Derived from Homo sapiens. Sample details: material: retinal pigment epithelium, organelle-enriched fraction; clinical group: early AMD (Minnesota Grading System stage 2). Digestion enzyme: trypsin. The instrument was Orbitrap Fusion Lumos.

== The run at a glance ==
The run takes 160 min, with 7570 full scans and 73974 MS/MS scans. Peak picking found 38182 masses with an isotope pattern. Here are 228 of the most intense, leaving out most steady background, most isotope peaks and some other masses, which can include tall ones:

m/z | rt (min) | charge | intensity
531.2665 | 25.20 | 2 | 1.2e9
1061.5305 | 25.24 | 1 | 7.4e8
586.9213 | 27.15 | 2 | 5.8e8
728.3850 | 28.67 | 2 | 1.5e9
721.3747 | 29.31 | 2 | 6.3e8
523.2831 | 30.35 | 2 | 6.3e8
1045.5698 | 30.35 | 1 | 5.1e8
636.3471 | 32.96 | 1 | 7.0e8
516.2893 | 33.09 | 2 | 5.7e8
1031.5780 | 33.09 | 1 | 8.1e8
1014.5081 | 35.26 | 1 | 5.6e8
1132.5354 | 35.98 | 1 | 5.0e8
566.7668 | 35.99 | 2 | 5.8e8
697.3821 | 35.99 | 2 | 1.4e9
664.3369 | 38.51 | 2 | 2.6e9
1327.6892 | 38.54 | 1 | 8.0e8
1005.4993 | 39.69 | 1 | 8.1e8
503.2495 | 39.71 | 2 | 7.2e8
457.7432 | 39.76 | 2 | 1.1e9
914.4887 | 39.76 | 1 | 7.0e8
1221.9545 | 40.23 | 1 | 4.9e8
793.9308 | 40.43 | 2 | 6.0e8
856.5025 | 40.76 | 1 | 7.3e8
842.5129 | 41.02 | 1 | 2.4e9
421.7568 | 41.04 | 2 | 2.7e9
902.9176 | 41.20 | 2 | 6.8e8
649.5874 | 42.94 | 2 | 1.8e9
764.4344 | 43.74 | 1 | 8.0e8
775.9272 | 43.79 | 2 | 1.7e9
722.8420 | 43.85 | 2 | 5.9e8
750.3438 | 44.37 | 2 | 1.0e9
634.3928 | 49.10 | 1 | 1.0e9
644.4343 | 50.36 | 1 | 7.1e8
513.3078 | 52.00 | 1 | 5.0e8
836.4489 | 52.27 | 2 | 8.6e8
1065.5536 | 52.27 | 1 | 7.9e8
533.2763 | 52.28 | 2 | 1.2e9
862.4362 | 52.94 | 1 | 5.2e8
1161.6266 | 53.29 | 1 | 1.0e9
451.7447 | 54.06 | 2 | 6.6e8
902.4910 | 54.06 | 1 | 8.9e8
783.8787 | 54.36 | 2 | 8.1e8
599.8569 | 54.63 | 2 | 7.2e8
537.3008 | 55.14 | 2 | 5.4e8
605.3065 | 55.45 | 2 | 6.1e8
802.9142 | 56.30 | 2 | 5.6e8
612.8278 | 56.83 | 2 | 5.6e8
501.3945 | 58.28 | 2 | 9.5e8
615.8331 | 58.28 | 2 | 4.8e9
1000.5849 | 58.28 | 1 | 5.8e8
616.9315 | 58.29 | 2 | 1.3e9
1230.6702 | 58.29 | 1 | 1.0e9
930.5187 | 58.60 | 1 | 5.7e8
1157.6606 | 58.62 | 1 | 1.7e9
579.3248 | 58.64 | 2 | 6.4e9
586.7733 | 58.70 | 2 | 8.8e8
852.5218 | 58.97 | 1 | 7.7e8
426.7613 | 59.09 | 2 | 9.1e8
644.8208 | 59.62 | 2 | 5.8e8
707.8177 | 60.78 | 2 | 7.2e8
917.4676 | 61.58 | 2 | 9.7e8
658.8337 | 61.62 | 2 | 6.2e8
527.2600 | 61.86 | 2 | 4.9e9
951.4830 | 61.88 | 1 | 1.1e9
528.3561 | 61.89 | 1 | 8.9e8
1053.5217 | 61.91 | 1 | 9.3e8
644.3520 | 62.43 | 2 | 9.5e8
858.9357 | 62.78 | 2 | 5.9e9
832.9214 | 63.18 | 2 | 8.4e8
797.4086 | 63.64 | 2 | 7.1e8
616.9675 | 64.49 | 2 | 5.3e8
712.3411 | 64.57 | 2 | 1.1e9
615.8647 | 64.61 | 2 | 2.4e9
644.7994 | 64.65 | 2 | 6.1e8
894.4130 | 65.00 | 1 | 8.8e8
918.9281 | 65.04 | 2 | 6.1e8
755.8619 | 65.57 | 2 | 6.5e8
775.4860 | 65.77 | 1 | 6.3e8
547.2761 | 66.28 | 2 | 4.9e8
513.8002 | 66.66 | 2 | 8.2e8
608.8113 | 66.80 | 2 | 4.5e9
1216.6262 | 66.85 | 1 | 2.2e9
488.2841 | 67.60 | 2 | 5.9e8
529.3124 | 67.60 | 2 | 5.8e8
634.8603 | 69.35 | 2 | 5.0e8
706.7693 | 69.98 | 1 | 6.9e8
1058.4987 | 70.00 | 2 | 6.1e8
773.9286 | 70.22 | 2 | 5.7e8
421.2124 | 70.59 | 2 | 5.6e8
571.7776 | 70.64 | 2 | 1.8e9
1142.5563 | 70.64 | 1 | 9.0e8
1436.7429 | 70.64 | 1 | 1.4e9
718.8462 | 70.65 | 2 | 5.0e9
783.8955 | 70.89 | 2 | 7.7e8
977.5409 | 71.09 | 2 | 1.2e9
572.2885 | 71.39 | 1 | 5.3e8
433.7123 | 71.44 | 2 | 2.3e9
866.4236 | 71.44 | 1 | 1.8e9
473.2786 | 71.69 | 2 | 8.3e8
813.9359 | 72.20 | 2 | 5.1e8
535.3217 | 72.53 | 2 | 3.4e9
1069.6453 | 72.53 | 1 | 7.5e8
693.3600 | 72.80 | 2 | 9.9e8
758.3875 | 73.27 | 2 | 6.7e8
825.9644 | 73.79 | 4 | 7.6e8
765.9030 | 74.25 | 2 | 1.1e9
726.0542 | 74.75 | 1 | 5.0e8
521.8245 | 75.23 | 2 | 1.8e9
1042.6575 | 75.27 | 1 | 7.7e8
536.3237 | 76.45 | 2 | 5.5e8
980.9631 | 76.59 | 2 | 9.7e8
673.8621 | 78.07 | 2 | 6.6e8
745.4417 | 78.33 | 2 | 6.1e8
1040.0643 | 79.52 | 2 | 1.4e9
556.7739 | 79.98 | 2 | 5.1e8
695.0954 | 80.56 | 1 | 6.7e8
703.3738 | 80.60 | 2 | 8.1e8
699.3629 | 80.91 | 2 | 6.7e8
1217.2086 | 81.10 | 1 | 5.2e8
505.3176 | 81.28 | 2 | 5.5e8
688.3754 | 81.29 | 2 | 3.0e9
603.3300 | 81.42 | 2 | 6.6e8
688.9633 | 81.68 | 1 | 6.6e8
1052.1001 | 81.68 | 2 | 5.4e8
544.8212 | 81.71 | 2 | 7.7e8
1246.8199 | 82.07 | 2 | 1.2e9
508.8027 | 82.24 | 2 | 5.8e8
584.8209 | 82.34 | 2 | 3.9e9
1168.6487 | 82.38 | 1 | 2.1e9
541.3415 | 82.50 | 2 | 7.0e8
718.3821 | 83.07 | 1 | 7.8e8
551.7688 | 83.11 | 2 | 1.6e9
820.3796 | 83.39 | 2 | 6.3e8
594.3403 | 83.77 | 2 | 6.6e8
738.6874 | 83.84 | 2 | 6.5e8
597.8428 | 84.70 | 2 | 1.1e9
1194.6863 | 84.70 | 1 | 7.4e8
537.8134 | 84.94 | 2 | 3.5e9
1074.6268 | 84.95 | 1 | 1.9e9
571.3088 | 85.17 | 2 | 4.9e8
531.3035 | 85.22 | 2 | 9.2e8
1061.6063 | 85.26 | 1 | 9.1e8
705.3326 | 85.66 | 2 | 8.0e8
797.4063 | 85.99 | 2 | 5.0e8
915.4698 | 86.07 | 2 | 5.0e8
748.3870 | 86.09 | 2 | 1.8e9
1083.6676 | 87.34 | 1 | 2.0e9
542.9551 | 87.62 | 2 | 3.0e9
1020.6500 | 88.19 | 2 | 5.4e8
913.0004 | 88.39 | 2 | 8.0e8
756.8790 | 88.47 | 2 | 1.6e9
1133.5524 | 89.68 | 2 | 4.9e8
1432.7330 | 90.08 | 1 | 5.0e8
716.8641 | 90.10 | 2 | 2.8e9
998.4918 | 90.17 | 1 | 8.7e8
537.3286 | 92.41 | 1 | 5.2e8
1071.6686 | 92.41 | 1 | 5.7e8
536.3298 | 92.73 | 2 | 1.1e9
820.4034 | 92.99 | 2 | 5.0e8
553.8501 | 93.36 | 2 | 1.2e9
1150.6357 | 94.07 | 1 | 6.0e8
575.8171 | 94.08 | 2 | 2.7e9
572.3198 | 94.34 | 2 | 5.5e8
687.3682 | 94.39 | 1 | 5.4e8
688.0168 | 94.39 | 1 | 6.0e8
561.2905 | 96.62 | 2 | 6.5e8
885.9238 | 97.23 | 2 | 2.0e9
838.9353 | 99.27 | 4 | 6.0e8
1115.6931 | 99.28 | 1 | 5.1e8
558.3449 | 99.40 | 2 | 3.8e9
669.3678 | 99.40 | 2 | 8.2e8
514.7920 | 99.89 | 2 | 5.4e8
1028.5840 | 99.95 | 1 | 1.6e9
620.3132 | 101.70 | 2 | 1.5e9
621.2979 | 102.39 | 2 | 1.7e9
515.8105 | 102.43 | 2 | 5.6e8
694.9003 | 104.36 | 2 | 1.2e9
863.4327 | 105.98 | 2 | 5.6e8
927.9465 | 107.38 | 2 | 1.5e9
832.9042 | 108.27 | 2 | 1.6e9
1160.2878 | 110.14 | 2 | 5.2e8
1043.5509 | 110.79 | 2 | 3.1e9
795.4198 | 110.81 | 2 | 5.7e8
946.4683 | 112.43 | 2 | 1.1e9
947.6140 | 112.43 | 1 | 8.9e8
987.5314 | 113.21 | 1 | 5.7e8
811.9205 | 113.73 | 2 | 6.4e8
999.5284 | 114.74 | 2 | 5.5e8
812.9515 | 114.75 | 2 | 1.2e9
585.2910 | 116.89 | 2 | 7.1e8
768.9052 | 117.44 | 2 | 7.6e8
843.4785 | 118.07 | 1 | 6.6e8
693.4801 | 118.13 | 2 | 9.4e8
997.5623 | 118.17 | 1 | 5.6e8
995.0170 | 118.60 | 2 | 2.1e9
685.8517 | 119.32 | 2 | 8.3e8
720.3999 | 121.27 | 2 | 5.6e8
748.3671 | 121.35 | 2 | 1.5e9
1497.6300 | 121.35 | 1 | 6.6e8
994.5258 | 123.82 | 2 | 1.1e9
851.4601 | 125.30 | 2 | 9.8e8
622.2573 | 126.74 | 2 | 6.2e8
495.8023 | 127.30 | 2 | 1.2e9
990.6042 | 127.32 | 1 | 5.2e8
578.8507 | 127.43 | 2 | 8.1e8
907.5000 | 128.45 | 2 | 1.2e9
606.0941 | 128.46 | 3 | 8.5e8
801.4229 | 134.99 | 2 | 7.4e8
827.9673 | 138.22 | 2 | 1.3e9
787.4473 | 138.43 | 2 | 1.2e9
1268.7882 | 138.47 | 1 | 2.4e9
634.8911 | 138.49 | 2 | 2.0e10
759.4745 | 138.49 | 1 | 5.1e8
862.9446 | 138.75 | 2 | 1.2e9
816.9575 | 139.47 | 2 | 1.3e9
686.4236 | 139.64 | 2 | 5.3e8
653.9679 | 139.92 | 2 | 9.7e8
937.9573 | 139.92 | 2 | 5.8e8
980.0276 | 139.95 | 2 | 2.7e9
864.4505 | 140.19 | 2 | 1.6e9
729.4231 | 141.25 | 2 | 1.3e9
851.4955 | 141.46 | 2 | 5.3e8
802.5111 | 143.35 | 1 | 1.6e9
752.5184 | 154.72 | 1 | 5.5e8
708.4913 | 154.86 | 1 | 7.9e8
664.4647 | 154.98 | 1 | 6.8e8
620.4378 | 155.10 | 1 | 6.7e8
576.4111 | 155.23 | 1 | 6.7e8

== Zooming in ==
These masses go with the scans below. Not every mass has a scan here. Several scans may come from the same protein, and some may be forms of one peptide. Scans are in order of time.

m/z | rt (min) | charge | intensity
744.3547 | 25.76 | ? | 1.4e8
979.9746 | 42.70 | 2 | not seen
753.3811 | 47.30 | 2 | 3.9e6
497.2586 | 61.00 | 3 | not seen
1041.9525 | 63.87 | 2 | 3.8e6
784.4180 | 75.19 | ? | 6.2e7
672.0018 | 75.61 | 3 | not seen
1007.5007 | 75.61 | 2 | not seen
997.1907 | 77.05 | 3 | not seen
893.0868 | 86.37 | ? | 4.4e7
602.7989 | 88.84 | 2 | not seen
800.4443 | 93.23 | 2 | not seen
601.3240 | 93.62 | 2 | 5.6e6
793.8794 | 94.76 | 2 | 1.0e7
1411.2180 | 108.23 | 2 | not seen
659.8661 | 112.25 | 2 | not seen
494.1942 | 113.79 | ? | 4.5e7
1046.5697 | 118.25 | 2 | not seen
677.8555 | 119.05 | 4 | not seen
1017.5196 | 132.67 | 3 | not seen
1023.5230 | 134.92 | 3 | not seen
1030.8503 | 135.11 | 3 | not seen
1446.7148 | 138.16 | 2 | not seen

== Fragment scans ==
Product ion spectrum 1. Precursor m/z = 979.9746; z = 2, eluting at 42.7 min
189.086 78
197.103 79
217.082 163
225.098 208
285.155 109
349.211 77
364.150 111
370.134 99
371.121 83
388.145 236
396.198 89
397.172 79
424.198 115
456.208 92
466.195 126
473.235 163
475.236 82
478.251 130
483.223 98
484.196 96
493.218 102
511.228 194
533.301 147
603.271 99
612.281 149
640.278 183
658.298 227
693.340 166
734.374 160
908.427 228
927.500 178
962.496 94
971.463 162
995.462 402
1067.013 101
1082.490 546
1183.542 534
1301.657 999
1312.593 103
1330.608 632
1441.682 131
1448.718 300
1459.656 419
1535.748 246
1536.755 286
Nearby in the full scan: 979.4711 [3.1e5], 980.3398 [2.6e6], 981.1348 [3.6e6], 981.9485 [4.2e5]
Ion assignments: 533.301 = y5; 927.500 = y9; 1301.657 = y12 +PNY; 1448.718 = y13 +F; 1535.748 = y14 +S; 424.198 = b4; 511.228 = b5 +S; 658.298 = b6 +F; 493.218 = b5-H2O; 640.278 = b6-H2O; 396.198 = a4; 971.463 = p-NH3^2; 1536.755 = y14 13C
Proposed peptides:
1) AQSHSFPNYGLSHGLTSR: 90%
Likely co-fragmented peptide: SENGLEFTSSGSANTETTK (2+), giving 217.082 = b2; 388.145 = b4; 478.251 = y4; 693.340 = y6; 908.427 = y9; 995.462 = y10; 1082.490 = y11; 1183.542 = y12; 1330.608 = y13; 1459.656 = y14

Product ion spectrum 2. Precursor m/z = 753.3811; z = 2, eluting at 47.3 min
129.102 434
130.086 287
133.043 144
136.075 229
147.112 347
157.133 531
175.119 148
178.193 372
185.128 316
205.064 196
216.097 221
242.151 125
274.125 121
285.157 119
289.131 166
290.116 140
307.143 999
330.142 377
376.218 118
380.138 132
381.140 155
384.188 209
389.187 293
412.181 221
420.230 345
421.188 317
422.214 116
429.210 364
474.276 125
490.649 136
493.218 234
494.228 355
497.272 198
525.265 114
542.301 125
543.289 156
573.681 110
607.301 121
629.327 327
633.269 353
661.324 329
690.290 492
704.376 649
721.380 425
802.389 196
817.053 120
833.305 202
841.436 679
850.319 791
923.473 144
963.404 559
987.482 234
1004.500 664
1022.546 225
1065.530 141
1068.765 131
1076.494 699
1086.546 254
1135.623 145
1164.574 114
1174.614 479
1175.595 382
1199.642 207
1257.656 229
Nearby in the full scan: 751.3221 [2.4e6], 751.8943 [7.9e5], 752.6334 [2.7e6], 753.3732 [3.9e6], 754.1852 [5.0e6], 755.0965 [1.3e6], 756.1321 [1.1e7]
Ion assignments: 147.112 = y1 +K; 307.143 = y2 +C(+57.02); 420.230 = y3 +L; 704.376 = y6 +GQV; 841.436 = y7 +H; 1004.500 = y8 +Y; 1174.614 = y10 +GL; 661.324 = y11^2 +M(+15.99); 185.128 = b2 +AL; 389.187 = b4 +M(+15.99)G; 802.389 = b7 +LYH; 987.482 = b9 +GQ; 1086.546 = b10 +V; 1199.642 = b11 +L; 129.102 = y1-H2O; 130.086 = y1-NH3; 289.131 = y2-H2O; 290.116 = y2-NH3; 629.327 = y11-CH4SO^2; 923.473 = b9-CH4SO; 1022.546 = b10-CH4SO; 1135.623 = b11-CH4SO; 157.133 = a2; 285.157 = GQV internal; 422.214 = HGQV internal; 133.043 = immonium C(cam); 136.075 = immonium Y
Proposed peptides:
1) ALM(+15.99)GLYHGQVLC(+57.02)K: 99%

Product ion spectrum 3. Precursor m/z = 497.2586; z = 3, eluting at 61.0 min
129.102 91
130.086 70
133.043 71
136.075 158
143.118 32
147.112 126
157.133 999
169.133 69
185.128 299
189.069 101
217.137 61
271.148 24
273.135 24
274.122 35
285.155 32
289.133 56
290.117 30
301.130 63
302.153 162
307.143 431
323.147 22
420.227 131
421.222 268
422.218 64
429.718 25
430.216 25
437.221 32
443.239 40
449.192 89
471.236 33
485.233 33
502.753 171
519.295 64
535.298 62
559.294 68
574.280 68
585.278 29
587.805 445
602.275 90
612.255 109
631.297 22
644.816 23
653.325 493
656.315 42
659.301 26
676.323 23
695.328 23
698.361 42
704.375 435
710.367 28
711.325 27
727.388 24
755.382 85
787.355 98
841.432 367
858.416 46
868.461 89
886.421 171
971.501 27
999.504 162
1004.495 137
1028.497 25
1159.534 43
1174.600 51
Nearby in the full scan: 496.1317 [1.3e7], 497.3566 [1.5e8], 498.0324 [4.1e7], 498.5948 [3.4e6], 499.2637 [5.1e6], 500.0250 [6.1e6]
Compared with scan 2, this peptide measures about 15.99 Da lighter. Recurring here: scan 2's b2, y1, y2, y3, y6, y7, y8 and y10. Shifted by that mass, divided by the ion's charge: scan 2's y11^2 to 653.325.
Ion assignments: 147.112 = y1 +K; 307.143 = y2 +C(+57.02); 420.227 = y3 +L; 519.295 = y4 +V; 704.375 = y6 +GQ; 841.432 = y7 +H; 421.222 = y7^2; 1004.495 = y8 +Y; 502.753 = y8^2; 559.294 = y9^2 +L; 1174.600 = y10 +G; 587.805 = y10^2; 653.325 = y11^2 +M; 185.128 = b2 +AL; 129.102 = y1-H2O; 130.086 = y1-NH3; 289.133 = y2-H2O; 290.117 = y2-NH3; 644.816 = y11-NH3^2; 157.133 = a2; 189.069 = MG internal; 273.135 = YH-CO internal; 274.122 = LC(+57.02) internal; 285.155 = GQV internal; 301.130 = YH internal; 302.153 = LMG internal; 323.147 = HGQ internal; 471.236 = GLYH internal; 133.043 = immonium C(cam); 136.075 = immonium Y
Proposed peptides:
1) ALMGLYHGQVLC(+57.02)K: 99%

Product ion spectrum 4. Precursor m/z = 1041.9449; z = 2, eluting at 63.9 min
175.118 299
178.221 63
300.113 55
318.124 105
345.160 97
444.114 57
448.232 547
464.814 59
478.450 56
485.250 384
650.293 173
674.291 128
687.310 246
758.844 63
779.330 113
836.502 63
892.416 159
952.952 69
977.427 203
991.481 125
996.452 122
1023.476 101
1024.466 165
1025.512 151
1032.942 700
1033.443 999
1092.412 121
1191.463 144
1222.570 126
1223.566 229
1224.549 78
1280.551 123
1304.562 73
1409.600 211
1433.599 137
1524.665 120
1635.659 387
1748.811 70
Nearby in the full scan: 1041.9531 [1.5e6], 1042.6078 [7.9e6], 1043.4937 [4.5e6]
Ion assignments: 175.118 = y1 +R; 448.232 = y3 +LC(+57.02); 650.293 = y5 +SD; 779.330 = y6 +E; 892.416 = y7 +L; 991.481 = y8 +V; 1280.551 = y10 +C(+57.02)E; 1409.600 = y11 +E; 977.427 = y15^2; 674.291 = b5; 1092.412 = b8 +EC(+57.02)E; 1191.463 = b9 +V; 1304.562 = b10 +L; 1433.599 = b11 +E; 1635.659 = b13 +SD; 318.124 = y2-NH3; 1032.942 = p-H2O^2; 1033.443 = p-NH3^2
Proposed peptides:
1) ELC(+57.02)RDEC(+57.02)EVLESDLC(+57.02)R: 99%

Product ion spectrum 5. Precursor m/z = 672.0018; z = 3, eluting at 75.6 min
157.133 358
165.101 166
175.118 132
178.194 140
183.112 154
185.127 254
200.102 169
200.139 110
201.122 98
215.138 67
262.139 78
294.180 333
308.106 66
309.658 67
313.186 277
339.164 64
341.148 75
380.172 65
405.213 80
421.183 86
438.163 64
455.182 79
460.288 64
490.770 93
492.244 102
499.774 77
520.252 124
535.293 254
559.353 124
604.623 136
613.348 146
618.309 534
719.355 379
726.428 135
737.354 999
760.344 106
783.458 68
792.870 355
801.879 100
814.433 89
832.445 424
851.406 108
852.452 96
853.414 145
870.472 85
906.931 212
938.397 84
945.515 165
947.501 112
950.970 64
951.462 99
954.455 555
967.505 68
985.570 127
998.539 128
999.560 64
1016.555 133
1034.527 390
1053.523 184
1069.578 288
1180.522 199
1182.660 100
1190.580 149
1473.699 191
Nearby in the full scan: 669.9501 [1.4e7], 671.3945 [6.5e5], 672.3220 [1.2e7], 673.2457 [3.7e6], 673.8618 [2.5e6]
Ion assignments: 294.180 = y2 +FK; 853.414 = y7; 954.455 = y8 +T; 1053.523 = y9 +V; 1190.580 = y10 +H; 1473.699 = y13 +PGE; 737.354 = y13^2; 801.879 = y14^2 +E; 851.406 = y15^2 +V; 185.127 = b2 +LA; 313.186 = b3 +Q; 405.213 = y3-H2O; 792.870 = y14-H2O^2; 906.931 = y16-NH3^2; 157.133 = a2; 421.183 = PGEH internal; 520.252 = PGEHV internal
Proposed peptides:
1) LAQVEPGEHVTGMELEFK: 99%
Likely co-fragmented peptide: RPLM(+15.99)VLGSQALLTPTSADK (3+), giving 262.139 = y2; 613.348 = b5; 618.309 = y6; 719.355 = y7; 726.428 = b6; 998.539 = b9; 1016.555 = y10; 1069.578 = b10; 1182.660 = b11

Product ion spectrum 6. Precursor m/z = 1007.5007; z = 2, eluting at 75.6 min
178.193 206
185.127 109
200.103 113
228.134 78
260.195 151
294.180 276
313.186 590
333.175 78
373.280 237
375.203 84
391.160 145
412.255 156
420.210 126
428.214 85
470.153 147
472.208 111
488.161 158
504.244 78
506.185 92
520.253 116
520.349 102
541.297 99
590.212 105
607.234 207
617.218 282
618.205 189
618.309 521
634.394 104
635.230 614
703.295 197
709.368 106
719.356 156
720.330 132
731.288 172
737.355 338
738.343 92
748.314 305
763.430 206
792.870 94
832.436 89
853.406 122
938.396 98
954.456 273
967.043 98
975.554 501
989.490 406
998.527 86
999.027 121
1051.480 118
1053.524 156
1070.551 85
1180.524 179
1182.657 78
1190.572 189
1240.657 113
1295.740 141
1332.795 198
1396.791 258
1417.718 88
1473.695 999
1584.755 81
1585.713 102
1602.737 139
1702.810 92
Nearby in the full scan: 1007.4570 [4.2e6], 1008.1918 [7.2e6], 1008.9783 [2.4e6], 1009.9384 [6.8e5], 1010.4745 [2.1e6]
The same neutral mass as scan 5, in a different charge state and at about the same time. Recurring here: that scan's b3, y2, y7, y8, y9, y10, y13 and y13^2.
Ion assignments: 294.180 = y2 +FK; 853.406 = y7; 954.456 = y8 +T; 1053.524 = y9 +V; 1190.572 = y10 +H; 1473.695 = y13 +PGE; 737.355 = y13^2; 1602.737 = y14 +E; 185.127 = b2 +LA; 313.186 = b3 +Q; 412.255 = b4 +V; 541.297 = b5 +E; 1585.713 = y14-NH3; 792.870 = y14-H2O^2; 1702.810 = b16-H2O; 428.214 = AQVE internal; 520.253 = PGEHV internal
Proposed peptides:
1) LAQVEPGEHVTGMELEFK: 99%
Likely co-fragmented peptide: RPLM(+15.99)VLGSQALLTPTSADK (2+), giving 333.175 = y3; 420.210 = y4; 618.309 = y6; 719.356 = y7; 832.436 = y8; 1182.657 = b11; 1295.740 = b12; 1396.791 = b13

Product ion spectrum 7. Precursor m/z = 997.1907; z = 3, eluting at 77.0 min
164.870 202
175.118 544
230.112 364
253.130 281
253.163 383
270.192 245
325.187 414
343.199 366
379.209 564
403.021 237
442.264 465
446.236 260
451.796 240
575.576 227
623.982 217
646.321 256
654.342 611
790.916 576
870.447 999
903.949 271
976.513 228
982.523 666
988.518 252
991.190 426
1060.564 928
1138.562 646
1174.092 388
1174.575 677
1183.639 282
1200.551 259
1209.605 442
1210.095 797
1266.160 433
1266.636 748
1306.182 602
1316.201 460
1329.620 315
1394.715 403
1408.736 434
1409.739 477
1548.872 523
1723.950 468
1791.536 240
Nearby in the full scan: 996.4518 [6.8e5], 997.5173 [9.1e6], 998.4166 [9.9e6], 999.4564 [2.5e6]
Ion assignments: 175.118 = y1 +R; 379.209 = y3 +GF; 870.447 = y8; 654.342 = y12^2; 1408.736 = y13 +T; 790.916 = y15^2 +TA; 903.949 = y17^2 +PE; 230.112 = b3 +AAS; 343.199 = b4 +I; 442.264 = b5 +V; 1183.639 = b12; 1409.739 = b14 +PE; 982.523 = b20^2; 1060.564 = b21^2 +R; 1306.182 = b26^2; 1138.562 = y21-NH3^2; 1174.092 = y22-NH3^2; 1209.605 = y23-NH3^2; 1266.160 = y24-NH3^2; 325.187 = b4-H2O; 991.190 = p-H2O^3
Proposed peptides:
1) AASIVLAAGWSRPETATPPSRPPPAEGFR: 90%

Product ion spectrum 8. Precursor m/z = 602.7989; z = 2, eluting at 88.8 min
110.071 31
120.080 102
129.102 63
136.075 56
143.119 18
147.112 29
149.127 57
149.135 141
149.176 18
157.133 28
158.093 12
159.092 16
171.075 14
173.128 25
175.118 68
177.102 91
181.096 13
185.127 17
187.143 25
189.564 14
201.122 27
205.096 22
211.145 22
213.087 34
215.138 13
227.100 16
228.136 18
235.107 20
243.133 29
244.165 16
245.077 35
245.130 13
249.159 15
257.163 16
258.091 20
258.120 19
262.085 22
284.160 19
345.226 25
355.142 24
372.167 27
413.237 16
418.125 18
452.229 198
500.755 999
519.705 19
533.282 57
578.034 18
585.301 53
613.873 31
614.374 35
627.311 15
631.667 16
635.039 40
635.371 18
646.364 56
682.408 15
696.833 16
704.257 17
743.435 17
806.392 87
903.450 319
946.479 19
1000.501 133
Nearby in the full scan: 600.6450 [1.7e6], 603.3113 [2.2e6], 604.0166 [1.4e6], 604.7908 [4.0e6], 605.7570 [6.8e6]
Ion assignments: 175.118 = y1 +R; 533.282 = y5; 646.364 = y6 +L; 806.392 = y7 +C(+57.02); 903.450 = y8 +P; 452.229 = y8^2; 1000.501 = y9 +P; 500.755 = y9^2; 205.096 = b2 +GF; 158.093 = y1-NH3; 177.102 = a2; 228.136 = LGG internal; 245.130 = FP internal; 258.091 = PC(+57.02) internal; 355.142 = PPC(+57.02) internal; 120.080 = immonium F
Proposed peptides:
1) GFPPC(+57.02)LGGPFR: 99%

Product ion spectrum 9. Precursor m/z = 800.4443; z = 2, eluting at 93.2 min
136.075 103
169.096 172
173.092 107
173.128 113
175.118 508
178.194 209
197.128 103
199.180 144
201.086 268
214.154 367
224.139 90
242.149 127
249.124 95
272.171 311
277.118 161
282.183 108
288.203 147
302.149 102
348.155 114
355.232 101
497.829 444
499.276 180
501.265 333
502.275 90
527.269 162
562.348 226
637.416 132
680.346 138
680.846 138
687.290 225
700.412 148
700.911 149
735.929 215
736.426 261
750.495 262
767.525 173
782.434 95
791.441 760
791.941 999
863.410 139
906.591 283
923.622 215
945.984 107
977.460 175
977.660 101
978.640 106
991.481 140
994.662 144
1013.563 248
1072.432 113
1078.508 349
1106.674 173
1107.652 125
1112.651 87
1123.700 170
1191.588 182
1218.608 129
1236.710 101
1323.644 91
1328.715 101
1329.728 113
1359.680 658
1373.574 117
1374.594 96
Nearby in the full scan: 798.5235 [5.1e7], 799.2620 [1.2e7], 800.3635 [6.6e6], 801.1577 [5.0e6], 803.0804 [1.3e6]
Ion assignments: 175.118 = y1 +R; 272.171 = y2 +P; 767.525 = y6; 923.622 = y8 +GV; 994.662 = y9 +A; 497.829 = y9^2; 1123.700 = y10 +E; 562.348 = y10^2; 700.412 = y12^2 +FE; 735.929 = y13^2 +A; 201.086 = b2 +EA; 348.155 = b3 +F; 1328.715 = b12; 637.416 = y5-NH3; 750.495 = y6-NH3; 906.591 = y8-NH3; 1106.674 = y10-NH3; 173.092 = a2; 791.441 = p-H2O^2; 791.941 = p-NH3^2; 249.124 = FE-CO internal; 277.118 = FE internal; 700.911 = y12^2 13C; 736.426 = y13^2 13C; 1329.728 = b12 13C
Proposed peptides:
1) EAFEEAGVLLLRPR: 99%

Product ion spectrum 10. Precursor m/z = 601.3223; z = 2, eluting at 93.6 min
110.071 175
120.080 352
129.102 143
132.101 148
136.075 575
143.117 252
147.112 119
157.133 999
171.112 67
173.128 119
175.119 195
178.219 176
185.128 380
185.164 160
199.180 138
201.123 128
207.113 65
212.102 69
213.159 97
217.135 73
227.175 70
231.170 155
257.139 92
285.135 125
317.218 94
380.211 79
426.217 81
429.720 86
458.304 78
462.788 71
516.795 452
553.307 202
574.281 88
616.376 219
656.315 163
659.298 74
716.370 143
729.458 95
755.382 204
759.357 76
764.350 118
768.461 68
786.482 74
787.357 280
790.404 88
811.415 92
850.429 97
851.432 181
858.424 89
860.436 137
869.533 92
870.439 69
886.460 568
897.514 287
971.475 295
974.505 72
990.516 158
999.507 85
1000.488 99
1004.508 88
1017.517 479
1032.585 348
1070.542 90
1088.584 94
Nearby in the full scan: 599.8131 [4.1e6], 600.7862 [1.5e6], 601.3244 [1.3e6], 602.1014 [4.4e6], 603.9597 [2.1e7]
Against scan 3, this peptide measures about 288.12 Da lighter. The peaks in common include that scan's b2. Moved by the same mass: that scan's y3 to 132.101 (y1 here), y4 to 231.170 (y2 here), y7 to 553.307 (y5 here), y8 to 716.370 (y6 here).
Ion assignments: 132.101 = y1 +L; 231.170 = y2 +V; 553.307 = y5 +HGQ; 716.370 = y6 +Y; 1017.517 = y9 +MGL; 185.128 = b2 +AL; 971.475 = b9; 1070.542 = b10 +V; 213.159 = y2-H2O; 1000.488 = y9-NH3; 157.133 = a2; 110.071 = immonium H; 136.075 = immonium Y
Proposed peptides:
1) ALMGLYHGQVL: 99%

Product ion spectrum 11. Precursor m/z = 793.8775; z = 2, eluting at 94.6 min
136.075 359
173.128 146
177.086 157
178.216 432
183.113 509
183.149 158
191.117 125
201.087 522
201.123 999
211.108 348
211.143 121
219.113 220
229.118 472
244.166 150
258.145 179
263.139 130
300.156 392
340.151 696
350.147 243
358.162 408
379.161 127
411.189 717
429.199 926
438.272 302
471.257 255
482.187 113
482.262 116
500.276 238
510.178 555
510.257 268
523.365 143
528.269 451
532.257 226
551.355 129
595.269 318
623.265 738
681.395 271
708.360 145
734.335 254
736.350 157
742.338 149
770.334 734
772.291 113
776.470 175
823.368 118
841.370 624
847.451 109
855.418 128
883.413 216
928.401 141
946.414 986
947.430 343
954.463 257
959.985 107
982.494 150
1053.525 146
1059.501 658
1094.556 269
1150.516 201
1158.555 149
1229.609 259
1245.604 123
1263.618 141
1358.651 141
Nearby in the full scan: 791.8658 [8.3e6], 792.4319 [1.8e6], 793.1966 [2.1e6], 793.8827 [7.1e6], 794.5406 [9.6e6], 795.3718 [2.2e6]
Ion assignments: 177.086 = y2 +AS; 734.335 = y6; 946.414 = y8 +PD; 1059.501 = y9 +I; 1158.555 = y10 +V; 1229.609 = y11 +A; 1358.651 = y12 +E; 229.118 = b2 +EV; 358.162 = b3 +E; 429.199 = b4 +A; 528.269 = b5 +V; 1150.516 = b10; 1263.618 = b11 +I; 928.401 = y8-H2O; 211.108 = b2-H2O; 340.151 = b3-H2O; 411.189 = b4-H2O; 510.257 = b5-H2O; 1245.604 = b11-H2O; 201.123 = a2; 500.276 = a5; 183.149 = IP-CO internal; 191.117 = FA-CO internal; 201.087 = EA internal; 211.143 = IP internal; 219.113 = FA internal; 300.156 = VEA internal; 350.147 = PDH internal; 510.178 = PDHC(+57.02) internal; 623.265 = PDHC(+57.02)I internal; 770.334 = PDHC(+57.02)IF internal
Proposed peptides:
1) EVEAVIPDHC(+57.02)IFAS: 99%

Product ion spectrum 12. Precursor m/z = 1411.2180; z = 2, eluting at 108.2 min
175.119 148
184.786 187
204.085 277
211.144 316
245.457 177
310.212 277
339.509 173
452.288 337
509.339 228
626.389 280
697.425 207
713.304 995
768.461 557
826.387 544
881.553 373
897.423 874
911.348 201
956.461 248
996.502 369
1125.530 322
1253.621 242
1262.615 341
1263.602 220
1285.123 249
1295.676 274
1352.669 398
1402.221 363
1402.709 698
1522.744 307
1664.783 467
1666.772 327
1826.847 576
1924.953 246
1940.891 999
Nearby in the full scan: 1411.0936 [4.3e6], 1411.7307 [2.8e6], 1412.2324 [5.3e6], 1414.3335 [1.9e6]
Ion assignments: 175.119 = y1 +R; 713.304 = y5; 826.387 = y6 +I; 897.423 = y7 +A; 996.502 = y8 +V; 1125.530 = y9 +E; 1352.669 = y12 +GGL; 1826.847 = y17; 1940.891 = y18 +N; 626.389 = b6; 697.425 = b7 +A; 768.461 = b8 +A; 881.553 = b9 +I; 1664.783 = y15-H2O; 1402.221 = p-H2O^2; 1402.709 = p-NH3^2; 211.144 = PI internal; 310.212 = PIV internal; 452.288 = PIVAA internal
Proposed peptides:
1) STKPIVAAINGSC(+57.02)LGGGLEVAISC(+57.02)QYR: 99%

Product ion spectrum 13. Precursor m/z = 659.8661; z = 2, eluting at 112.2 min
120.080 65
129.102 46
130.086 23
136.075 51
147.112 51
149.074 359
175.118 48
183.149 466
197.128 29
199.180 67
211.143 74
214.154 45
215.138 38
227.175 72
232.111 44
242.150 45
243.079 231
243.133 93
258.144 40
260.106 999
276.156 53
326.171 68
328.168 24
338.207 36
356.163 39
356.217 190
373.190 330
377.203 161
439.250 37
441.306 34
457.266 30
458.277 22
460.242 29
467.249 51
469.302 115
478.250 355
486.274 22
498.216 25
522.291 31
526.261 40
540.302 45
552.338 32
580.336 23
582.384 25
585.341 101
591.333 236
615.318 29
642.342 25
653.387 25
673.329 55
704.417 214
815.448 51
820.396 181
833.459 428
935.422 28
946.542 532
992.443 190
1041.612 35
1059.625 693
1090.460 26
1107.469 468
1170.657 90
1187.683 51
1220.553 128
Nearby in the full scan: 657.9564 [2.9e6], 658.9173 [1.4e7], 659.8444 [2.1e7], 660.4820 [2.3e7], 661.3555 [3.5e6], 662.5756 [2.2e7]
Ion assignments: 147.112 = y1 +K; 276.156 = y2 +E; 377.203 = y3 +T; 478.250 = y4 +T; 591.333 = y5 +I; 704.417 = y6 +I; 833.459 = y7 +E; 946.542 = y8 +L; 1059.625 = y9 +L; 1187.683 = y10 +Q; 260.106 = b2 +MQ; 373.190 = b3 +L; 486.274 = b4 +L; 615.318 = b5 +E; 129.102 = y1-H2O; 130.086 = y1-NH3; 258.144 = y2-H2O; 460.242 = y4-H2O; 815.448 = y7-H2O; 1041.612 = y9-H2O; 1170.657 = y10-NH3; 585.341 = y10-H2O^2; 243.079 = b2-NH3; 356.163 = b3-NH3; 232.111 = a2; 458.277 = a4; 197.128 = IT-H2O internal; 199.180 = LL-CO internal; 214.154 = QL-CO internal; 215.138 = IT internal; 227.175 = LL internal; 242.150 = QL internal; 243.133 = LE internal; 338.207 = LLE-H2O internal; 356.217 = LLE internal; 457.266 = EIIT internal; 469.302 = LLEI internal
Proposed peptides:
1) MQLLEIITTEK: 99%

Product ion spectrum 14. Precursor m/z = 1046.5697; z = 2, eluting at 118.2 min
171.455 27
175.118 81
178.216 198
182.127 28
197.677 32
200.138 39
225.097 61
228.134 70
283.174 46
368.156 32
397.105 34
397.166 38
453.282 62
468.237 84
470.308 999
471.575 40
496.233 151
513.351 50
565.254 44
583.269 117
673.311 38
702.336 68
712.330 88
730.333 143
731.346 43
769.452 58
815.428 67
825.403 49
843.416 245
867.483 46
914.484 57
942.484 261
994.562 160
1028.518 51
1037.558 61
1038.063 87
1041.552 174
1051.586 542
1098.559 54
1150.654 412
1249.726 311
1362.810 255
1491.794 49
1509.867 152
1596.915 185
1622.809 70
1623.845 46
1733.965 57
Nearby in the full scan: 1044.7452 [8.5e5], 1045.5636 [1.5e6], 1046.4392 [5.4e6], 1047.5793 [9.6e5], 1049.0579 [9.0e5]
Ion assignments: 175.118 = y1 +R; 470.308 = y4 +PVV; 769.452 = y7 +ALD; 994.562 = y9 +PQ; 1051.586 = y10 +G; 1150.654 = y11 +V; 1249.726 = y12 +V; 1362.810 = y13 +L; 1509.867 = y14 +F; 1596.915 = y15 +S; 1733.965 = y16 +H; 867.483 = y16^2; 228.134 = b3 +AVG; 496.233 = b5 +MH; 583.269 = b6 +S; 730.333 = b7 +F; 843.416 = b8 +L; 942.484 = b9 +V; 1041.552 = b10 +V; 1098.559 = b11 +G; 1622.809 = b16; 453.282 = y4-NH3; 565.254 = b6-H2O; 712.330 = b7-H2O; 825.403 = b8-H2O; 200.138 = a3; 468.237 = a5; 702.336 = a7; 914.484 = a9; 1037.558 = p-H2O^2; 1038.063 = p-NH3^2; 225.097 = HS internal
Proposed peptides:
1) AVGMHSFLVVGPQALDPVVR: 99%

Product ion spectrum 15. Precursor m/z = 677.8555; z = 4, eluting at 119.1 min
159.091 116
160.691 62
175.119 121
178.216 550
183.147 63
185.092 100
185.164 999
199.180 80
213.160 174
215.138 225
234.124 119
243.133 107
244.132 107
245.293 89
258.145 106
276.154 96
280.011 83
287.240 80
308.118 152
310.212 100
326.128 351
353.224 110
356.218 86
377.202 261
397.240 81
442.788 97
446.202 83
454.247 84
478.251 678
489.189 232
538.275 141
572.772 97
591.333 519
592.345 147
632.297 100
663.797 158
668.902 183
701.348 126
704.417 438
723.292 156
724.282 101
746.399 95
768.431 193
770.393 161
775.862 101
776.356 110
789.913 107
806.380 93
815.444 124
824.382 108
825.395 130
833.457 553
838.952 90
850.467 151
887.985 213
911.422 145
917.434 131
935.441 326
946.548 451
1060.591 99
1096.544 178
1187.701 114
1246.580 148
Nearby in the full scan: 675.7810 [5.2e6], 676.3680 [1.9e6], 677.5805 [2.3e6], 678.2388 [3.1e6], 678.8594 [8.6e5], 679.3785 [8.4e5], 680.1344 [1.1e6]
Against scan 13, the neutral mass is about 1389.68 Da heavier. The peaks in common include that scan's y2, y3, y4, y5, y6, y7, y8 and y10.
Ion assignments: 276.154 = y2 +EK; 377.202 = y3 +T; 478.251 = y4 +T; 591.333 = y5 +I; 704.417 = y6 +I; 833.457 = y7 +E; 946.548 = y8 +L; 1187.701 = y10 +QL; 838.952 = y14^2; 213.160 = b2 +VI; 538.275 = b5 +GMH; 701.348 = b6 +Y; 935.441 = b8 +FS; 1246.580 = b11 +PVD; 825.395 = b14^2 +KM(+15.99)Q; 258.145 = y2-H2O; 815.444 = y7-H2O; 917.434 = b8-H2O; 185.164 = a2; 185.092 = SP internal; 215.138 = IT internal; 243.133 = LE internal; 326.128 = GMH internal; 356.218 = LLE internal; 489.189 = GMHY internal
Proposed peptides:
1) VIGMHYFSPVDKM(+15.99)QLLEIITTEK: 99%

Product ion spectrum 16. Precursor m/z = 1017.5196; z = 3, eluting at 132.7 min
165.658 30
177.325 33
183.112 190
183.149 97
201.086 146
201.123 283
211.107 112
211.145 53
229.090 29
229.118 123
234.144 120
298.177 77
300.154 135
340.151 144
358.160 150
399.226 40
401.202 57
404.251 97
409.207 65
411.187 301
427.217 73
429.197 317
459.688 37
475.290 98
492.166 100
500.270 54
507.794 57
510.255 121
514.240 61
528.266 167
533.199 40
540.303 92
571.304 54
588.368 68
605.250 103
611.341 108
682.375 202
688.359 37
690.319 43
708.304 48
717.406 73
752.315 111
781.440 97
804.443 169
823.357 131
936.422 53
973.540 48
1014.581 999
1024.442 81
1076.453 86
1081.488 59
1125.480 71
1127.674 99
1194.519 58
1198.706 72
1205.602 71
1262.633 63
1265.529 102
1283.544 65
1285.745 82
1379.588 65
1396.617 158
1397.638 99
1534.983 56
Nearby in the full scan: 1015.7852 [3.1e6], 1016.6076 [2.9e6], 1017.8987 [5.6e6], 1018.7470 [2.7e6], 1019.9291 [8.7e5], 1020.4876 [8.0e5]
Ion assignments: nothing assigned
Proposed peptides: none found

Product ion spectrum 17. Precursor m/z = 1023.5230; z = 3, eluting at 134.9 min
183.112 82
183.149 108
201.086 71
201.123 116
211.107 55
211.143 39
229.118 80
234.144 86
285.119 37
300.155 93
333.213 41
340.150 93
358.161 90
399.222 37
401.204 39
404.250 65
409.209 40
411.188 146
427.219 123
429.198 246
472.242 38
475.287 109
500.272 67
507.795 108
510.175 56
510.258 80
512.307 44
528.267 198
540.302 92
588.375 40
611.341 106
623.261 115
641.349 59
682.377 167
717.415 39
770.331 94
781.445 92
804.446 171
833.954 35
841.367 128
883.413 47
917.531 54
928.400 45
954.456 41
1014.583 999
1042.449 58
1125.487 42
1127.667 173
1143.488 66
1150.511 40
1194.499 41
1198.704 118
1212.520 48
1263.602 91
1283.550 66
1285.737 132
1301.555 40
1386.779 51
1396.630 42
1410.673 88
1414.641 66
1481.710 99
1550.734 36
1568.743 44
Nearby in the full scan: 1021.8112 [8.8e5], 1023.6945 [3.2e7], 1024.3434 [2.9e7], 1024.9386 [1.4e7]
Compared with scan 11, this peptide measures about 1481.81 Da heavier. Recurring here: that scan's b2, b3, b4, b5, b10 and b11.
Ion assignments: 234.144 = y2 +SK; 333.213 = y3 +V; 404.250 = y4 +A; 475.287 = y5 +A; 588.375 = y6 +I; 717.415 = y7 +E; 804.446 = y8 +S; 917.531 = y9 +I; 1014.583 = y10 +P; 507.795 = y10^2; 1127.667 = y11 +L; 1198.704 = y12 +A; 1285.737 = y13 +S; 1386.779 = y14 +T; 229.118 = b2 +EV; 358.161 = b3 +E; 429.198 = b4 +A; 528.267 = b5 +V; 641.349 = b6 +I; 1150.511 = b10; 1263.602 = b11 +I; 1410.673 = b12 +F; 1481.710 = b13 +A; 1568.743 = b14 +S; 211.107 = b2-H2O; 340.150 = b3-H2O; 411.188 = b4-H2O; 510.258 = b5-H2O; 1550.734 = b14-H2O; 883.413 = b16-H2O^2; 201.123 = a2; 401.204 = a4; 500.272 = a5; 183.149 = IP-CO internal; 201.086 = EA internal; 211.143 = IP internal; 300.155 = VEA internal; 399.222 = VEAV internal; 427.219 = PISE internal; 510.175 = PDHC(+57.02) internal; 540.302 = PISEI internal; 611.341 = PISEIA internal; 623.261 = PDHC(+57.02)I internal; 770.331 = PDHC(+57.02)IF internal
Proposed peptides:
1) EVEAVIPDHC(+57.02)IFASNTSALPISEIAAVSK: 99%

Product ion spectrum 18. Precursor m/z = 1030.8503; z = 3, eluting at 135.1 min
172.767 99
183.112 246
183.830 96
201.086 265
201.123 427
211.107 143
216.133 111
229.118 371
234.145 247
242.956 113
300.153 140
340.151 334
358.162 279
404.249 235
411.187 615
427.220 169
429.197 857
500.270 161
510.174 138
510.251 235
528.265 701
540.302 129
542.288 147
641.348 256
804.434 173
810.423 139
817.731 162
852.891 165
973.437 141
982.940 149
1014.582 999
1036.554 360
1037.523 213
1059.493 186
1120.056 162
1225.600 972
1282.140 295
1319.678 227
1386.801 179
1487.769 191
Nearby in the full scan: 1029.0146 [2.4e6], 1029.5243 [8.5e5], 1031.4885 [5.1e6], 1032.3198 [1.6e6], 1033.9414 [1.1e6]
Ion assignments: 234.145 = y2 +SK; 404.249 = y4 +AV; 1014.582 = y10; 1225.600 = y23^2; 1282.140 = y24^2 +I; 229.118 = b2 +EV; 358.162 = b3 +E; 429.197 = b4 +A; 528.265 = b5 +V; 641.348 = b6 +I; 852.891 = b15^2; 216.133 = y2-H2O; 211.107 = b2-H2O; 340.151 = b3-H2O; 411.187 = b4-H2O; 510.251 = b5-H2O; 973.437 = b18-H2O^2; 201.123 = a2; 500.270 = a5; 201.086 = EA internal; 300.153 = VEA internal; 427.220 = PISE internal; 540.302 = PISEI internal
Proposed peptides:
1) EVEAVIPDHC(+57.02)IFASNTSALPISEIAAVSK with a sodium ion in place of a proton (+21.982 Da); the site is not settled: 40%

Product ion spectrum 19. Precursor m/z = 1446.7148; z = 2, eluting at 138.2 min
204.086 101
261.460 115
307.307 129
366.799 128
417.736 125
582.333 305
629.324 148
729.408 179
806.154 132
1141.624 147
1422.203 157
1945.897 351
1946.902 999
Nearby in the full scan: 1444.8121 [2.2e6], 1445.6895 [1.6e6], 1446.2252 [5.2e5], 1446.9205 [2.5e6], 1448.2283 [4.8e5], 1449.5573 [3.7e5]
Ion assignments: 582.333 = y6; 729.408 = y7 +F; 1141.624 = y11; 1945.897 = y18; 1946.902 = y18 13C
Proposed peptides:
1) LSPSLYSVVPASQC(+57.02)C(+57.02)TPAMLFPAPAAR picked at isotope +1: 60%

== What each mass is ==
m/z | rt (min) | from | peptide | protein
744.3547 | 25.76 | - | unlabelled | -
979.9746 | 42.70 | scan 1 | AQSHSFPNYGLSHGLTSR | HDHD3
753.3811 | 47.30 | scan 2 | ALM(+15.99)GLYHGQVLC(+57.02)K | HADHA
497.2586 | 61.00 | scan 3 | ALMGLYHGQVLC(+57.02)K | HADHA
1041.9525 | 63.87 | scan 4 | ELC(+57.02)RDEC(+57.02)EVLESDLC(+57.02)R | ROR2
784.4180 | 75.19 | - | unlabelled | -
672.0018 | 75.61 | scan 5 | LAQVEPGEHVTGMELEFK | PTPRS
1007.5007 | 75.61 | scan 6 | LAQVEPGEHVTGMELEFK | PTPRS
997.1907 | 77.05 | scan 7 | AASIVLAAGWSRPETATPPSRPPPAEGFR | NUDT19
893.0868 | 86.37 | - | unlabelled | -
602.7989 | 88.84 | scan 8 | GFPPC(+57.02)LGGPFR | HADHA
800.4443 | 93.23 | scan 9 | EAFEEAGVLLLRPR | NUDT19
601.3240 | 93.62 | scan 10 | ALMGLYHGQVL | HADHA
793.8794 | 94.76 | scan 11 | EVEAVIPDHC(+57.02)IFAS | HADHA
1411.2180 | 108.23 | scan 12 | STKPIVAAINGSC(+57.02)LGGGLEVAISC(+57.02)QYR | HADHA
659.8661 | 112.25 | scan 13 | MQLLEIITTEK | HADHA
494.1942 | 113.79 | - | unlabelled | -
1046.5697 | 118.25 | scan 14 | AVGMHSFLVVGPQALDPVVR | HDHD3
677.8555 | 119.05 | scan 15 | VIGMHYFSPVDKM(+15.99)QLLEIITTEK | HADHA
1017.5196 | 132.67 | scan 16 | unlabelled | -
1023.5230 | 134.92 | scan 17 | EVEAVIPDHC(+57.02)IFASNTSALPISEIAAVSK | HADHA
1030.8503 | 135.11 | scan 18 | EVEAVIPDHC(+57.02)IFASNTSALPISEIAAVSK with a sodium ion in place of a proton (+21.982 Da); the site is not settled (only a guess) | HADHA, if the peptide is right
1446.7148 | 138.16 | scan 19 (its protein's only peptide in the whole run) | LSPSLYSVVPASQC(+57.02)C(+57.02)TPAMLFPAPAAR picked at isotope +1 (uncertain) | PGAP4, if the peptide is right (rests on one peptide)

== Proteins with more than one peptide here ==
- Scans 1 and 14: 2 peptides of Haloacid dehalogenase-like hydrolase domain-containing protein 3 (HDHD3, Q9BSH5). These scans cover residues 55-72 and 203-222 of its 251 residues.
- Scans 2, 3, 8, 10, 11, 12, 13, 15 and 17: 8 peptides of Trifunctional enzyme subunit alpha, mitochondrial (HADHA, P40939). These scans cover residues 133-159, 338-350, 461-489, 494-516 and 709-719 of its 763 residues. Scan 18 may belong here too.
- Scans 7 and 9: 2 peptides of Acyl-coenzyme A diphosphatase NUDT19 (NUDT19, A8MXV4). These scans cover residues 15-43 and 131-144 of its 375 residues.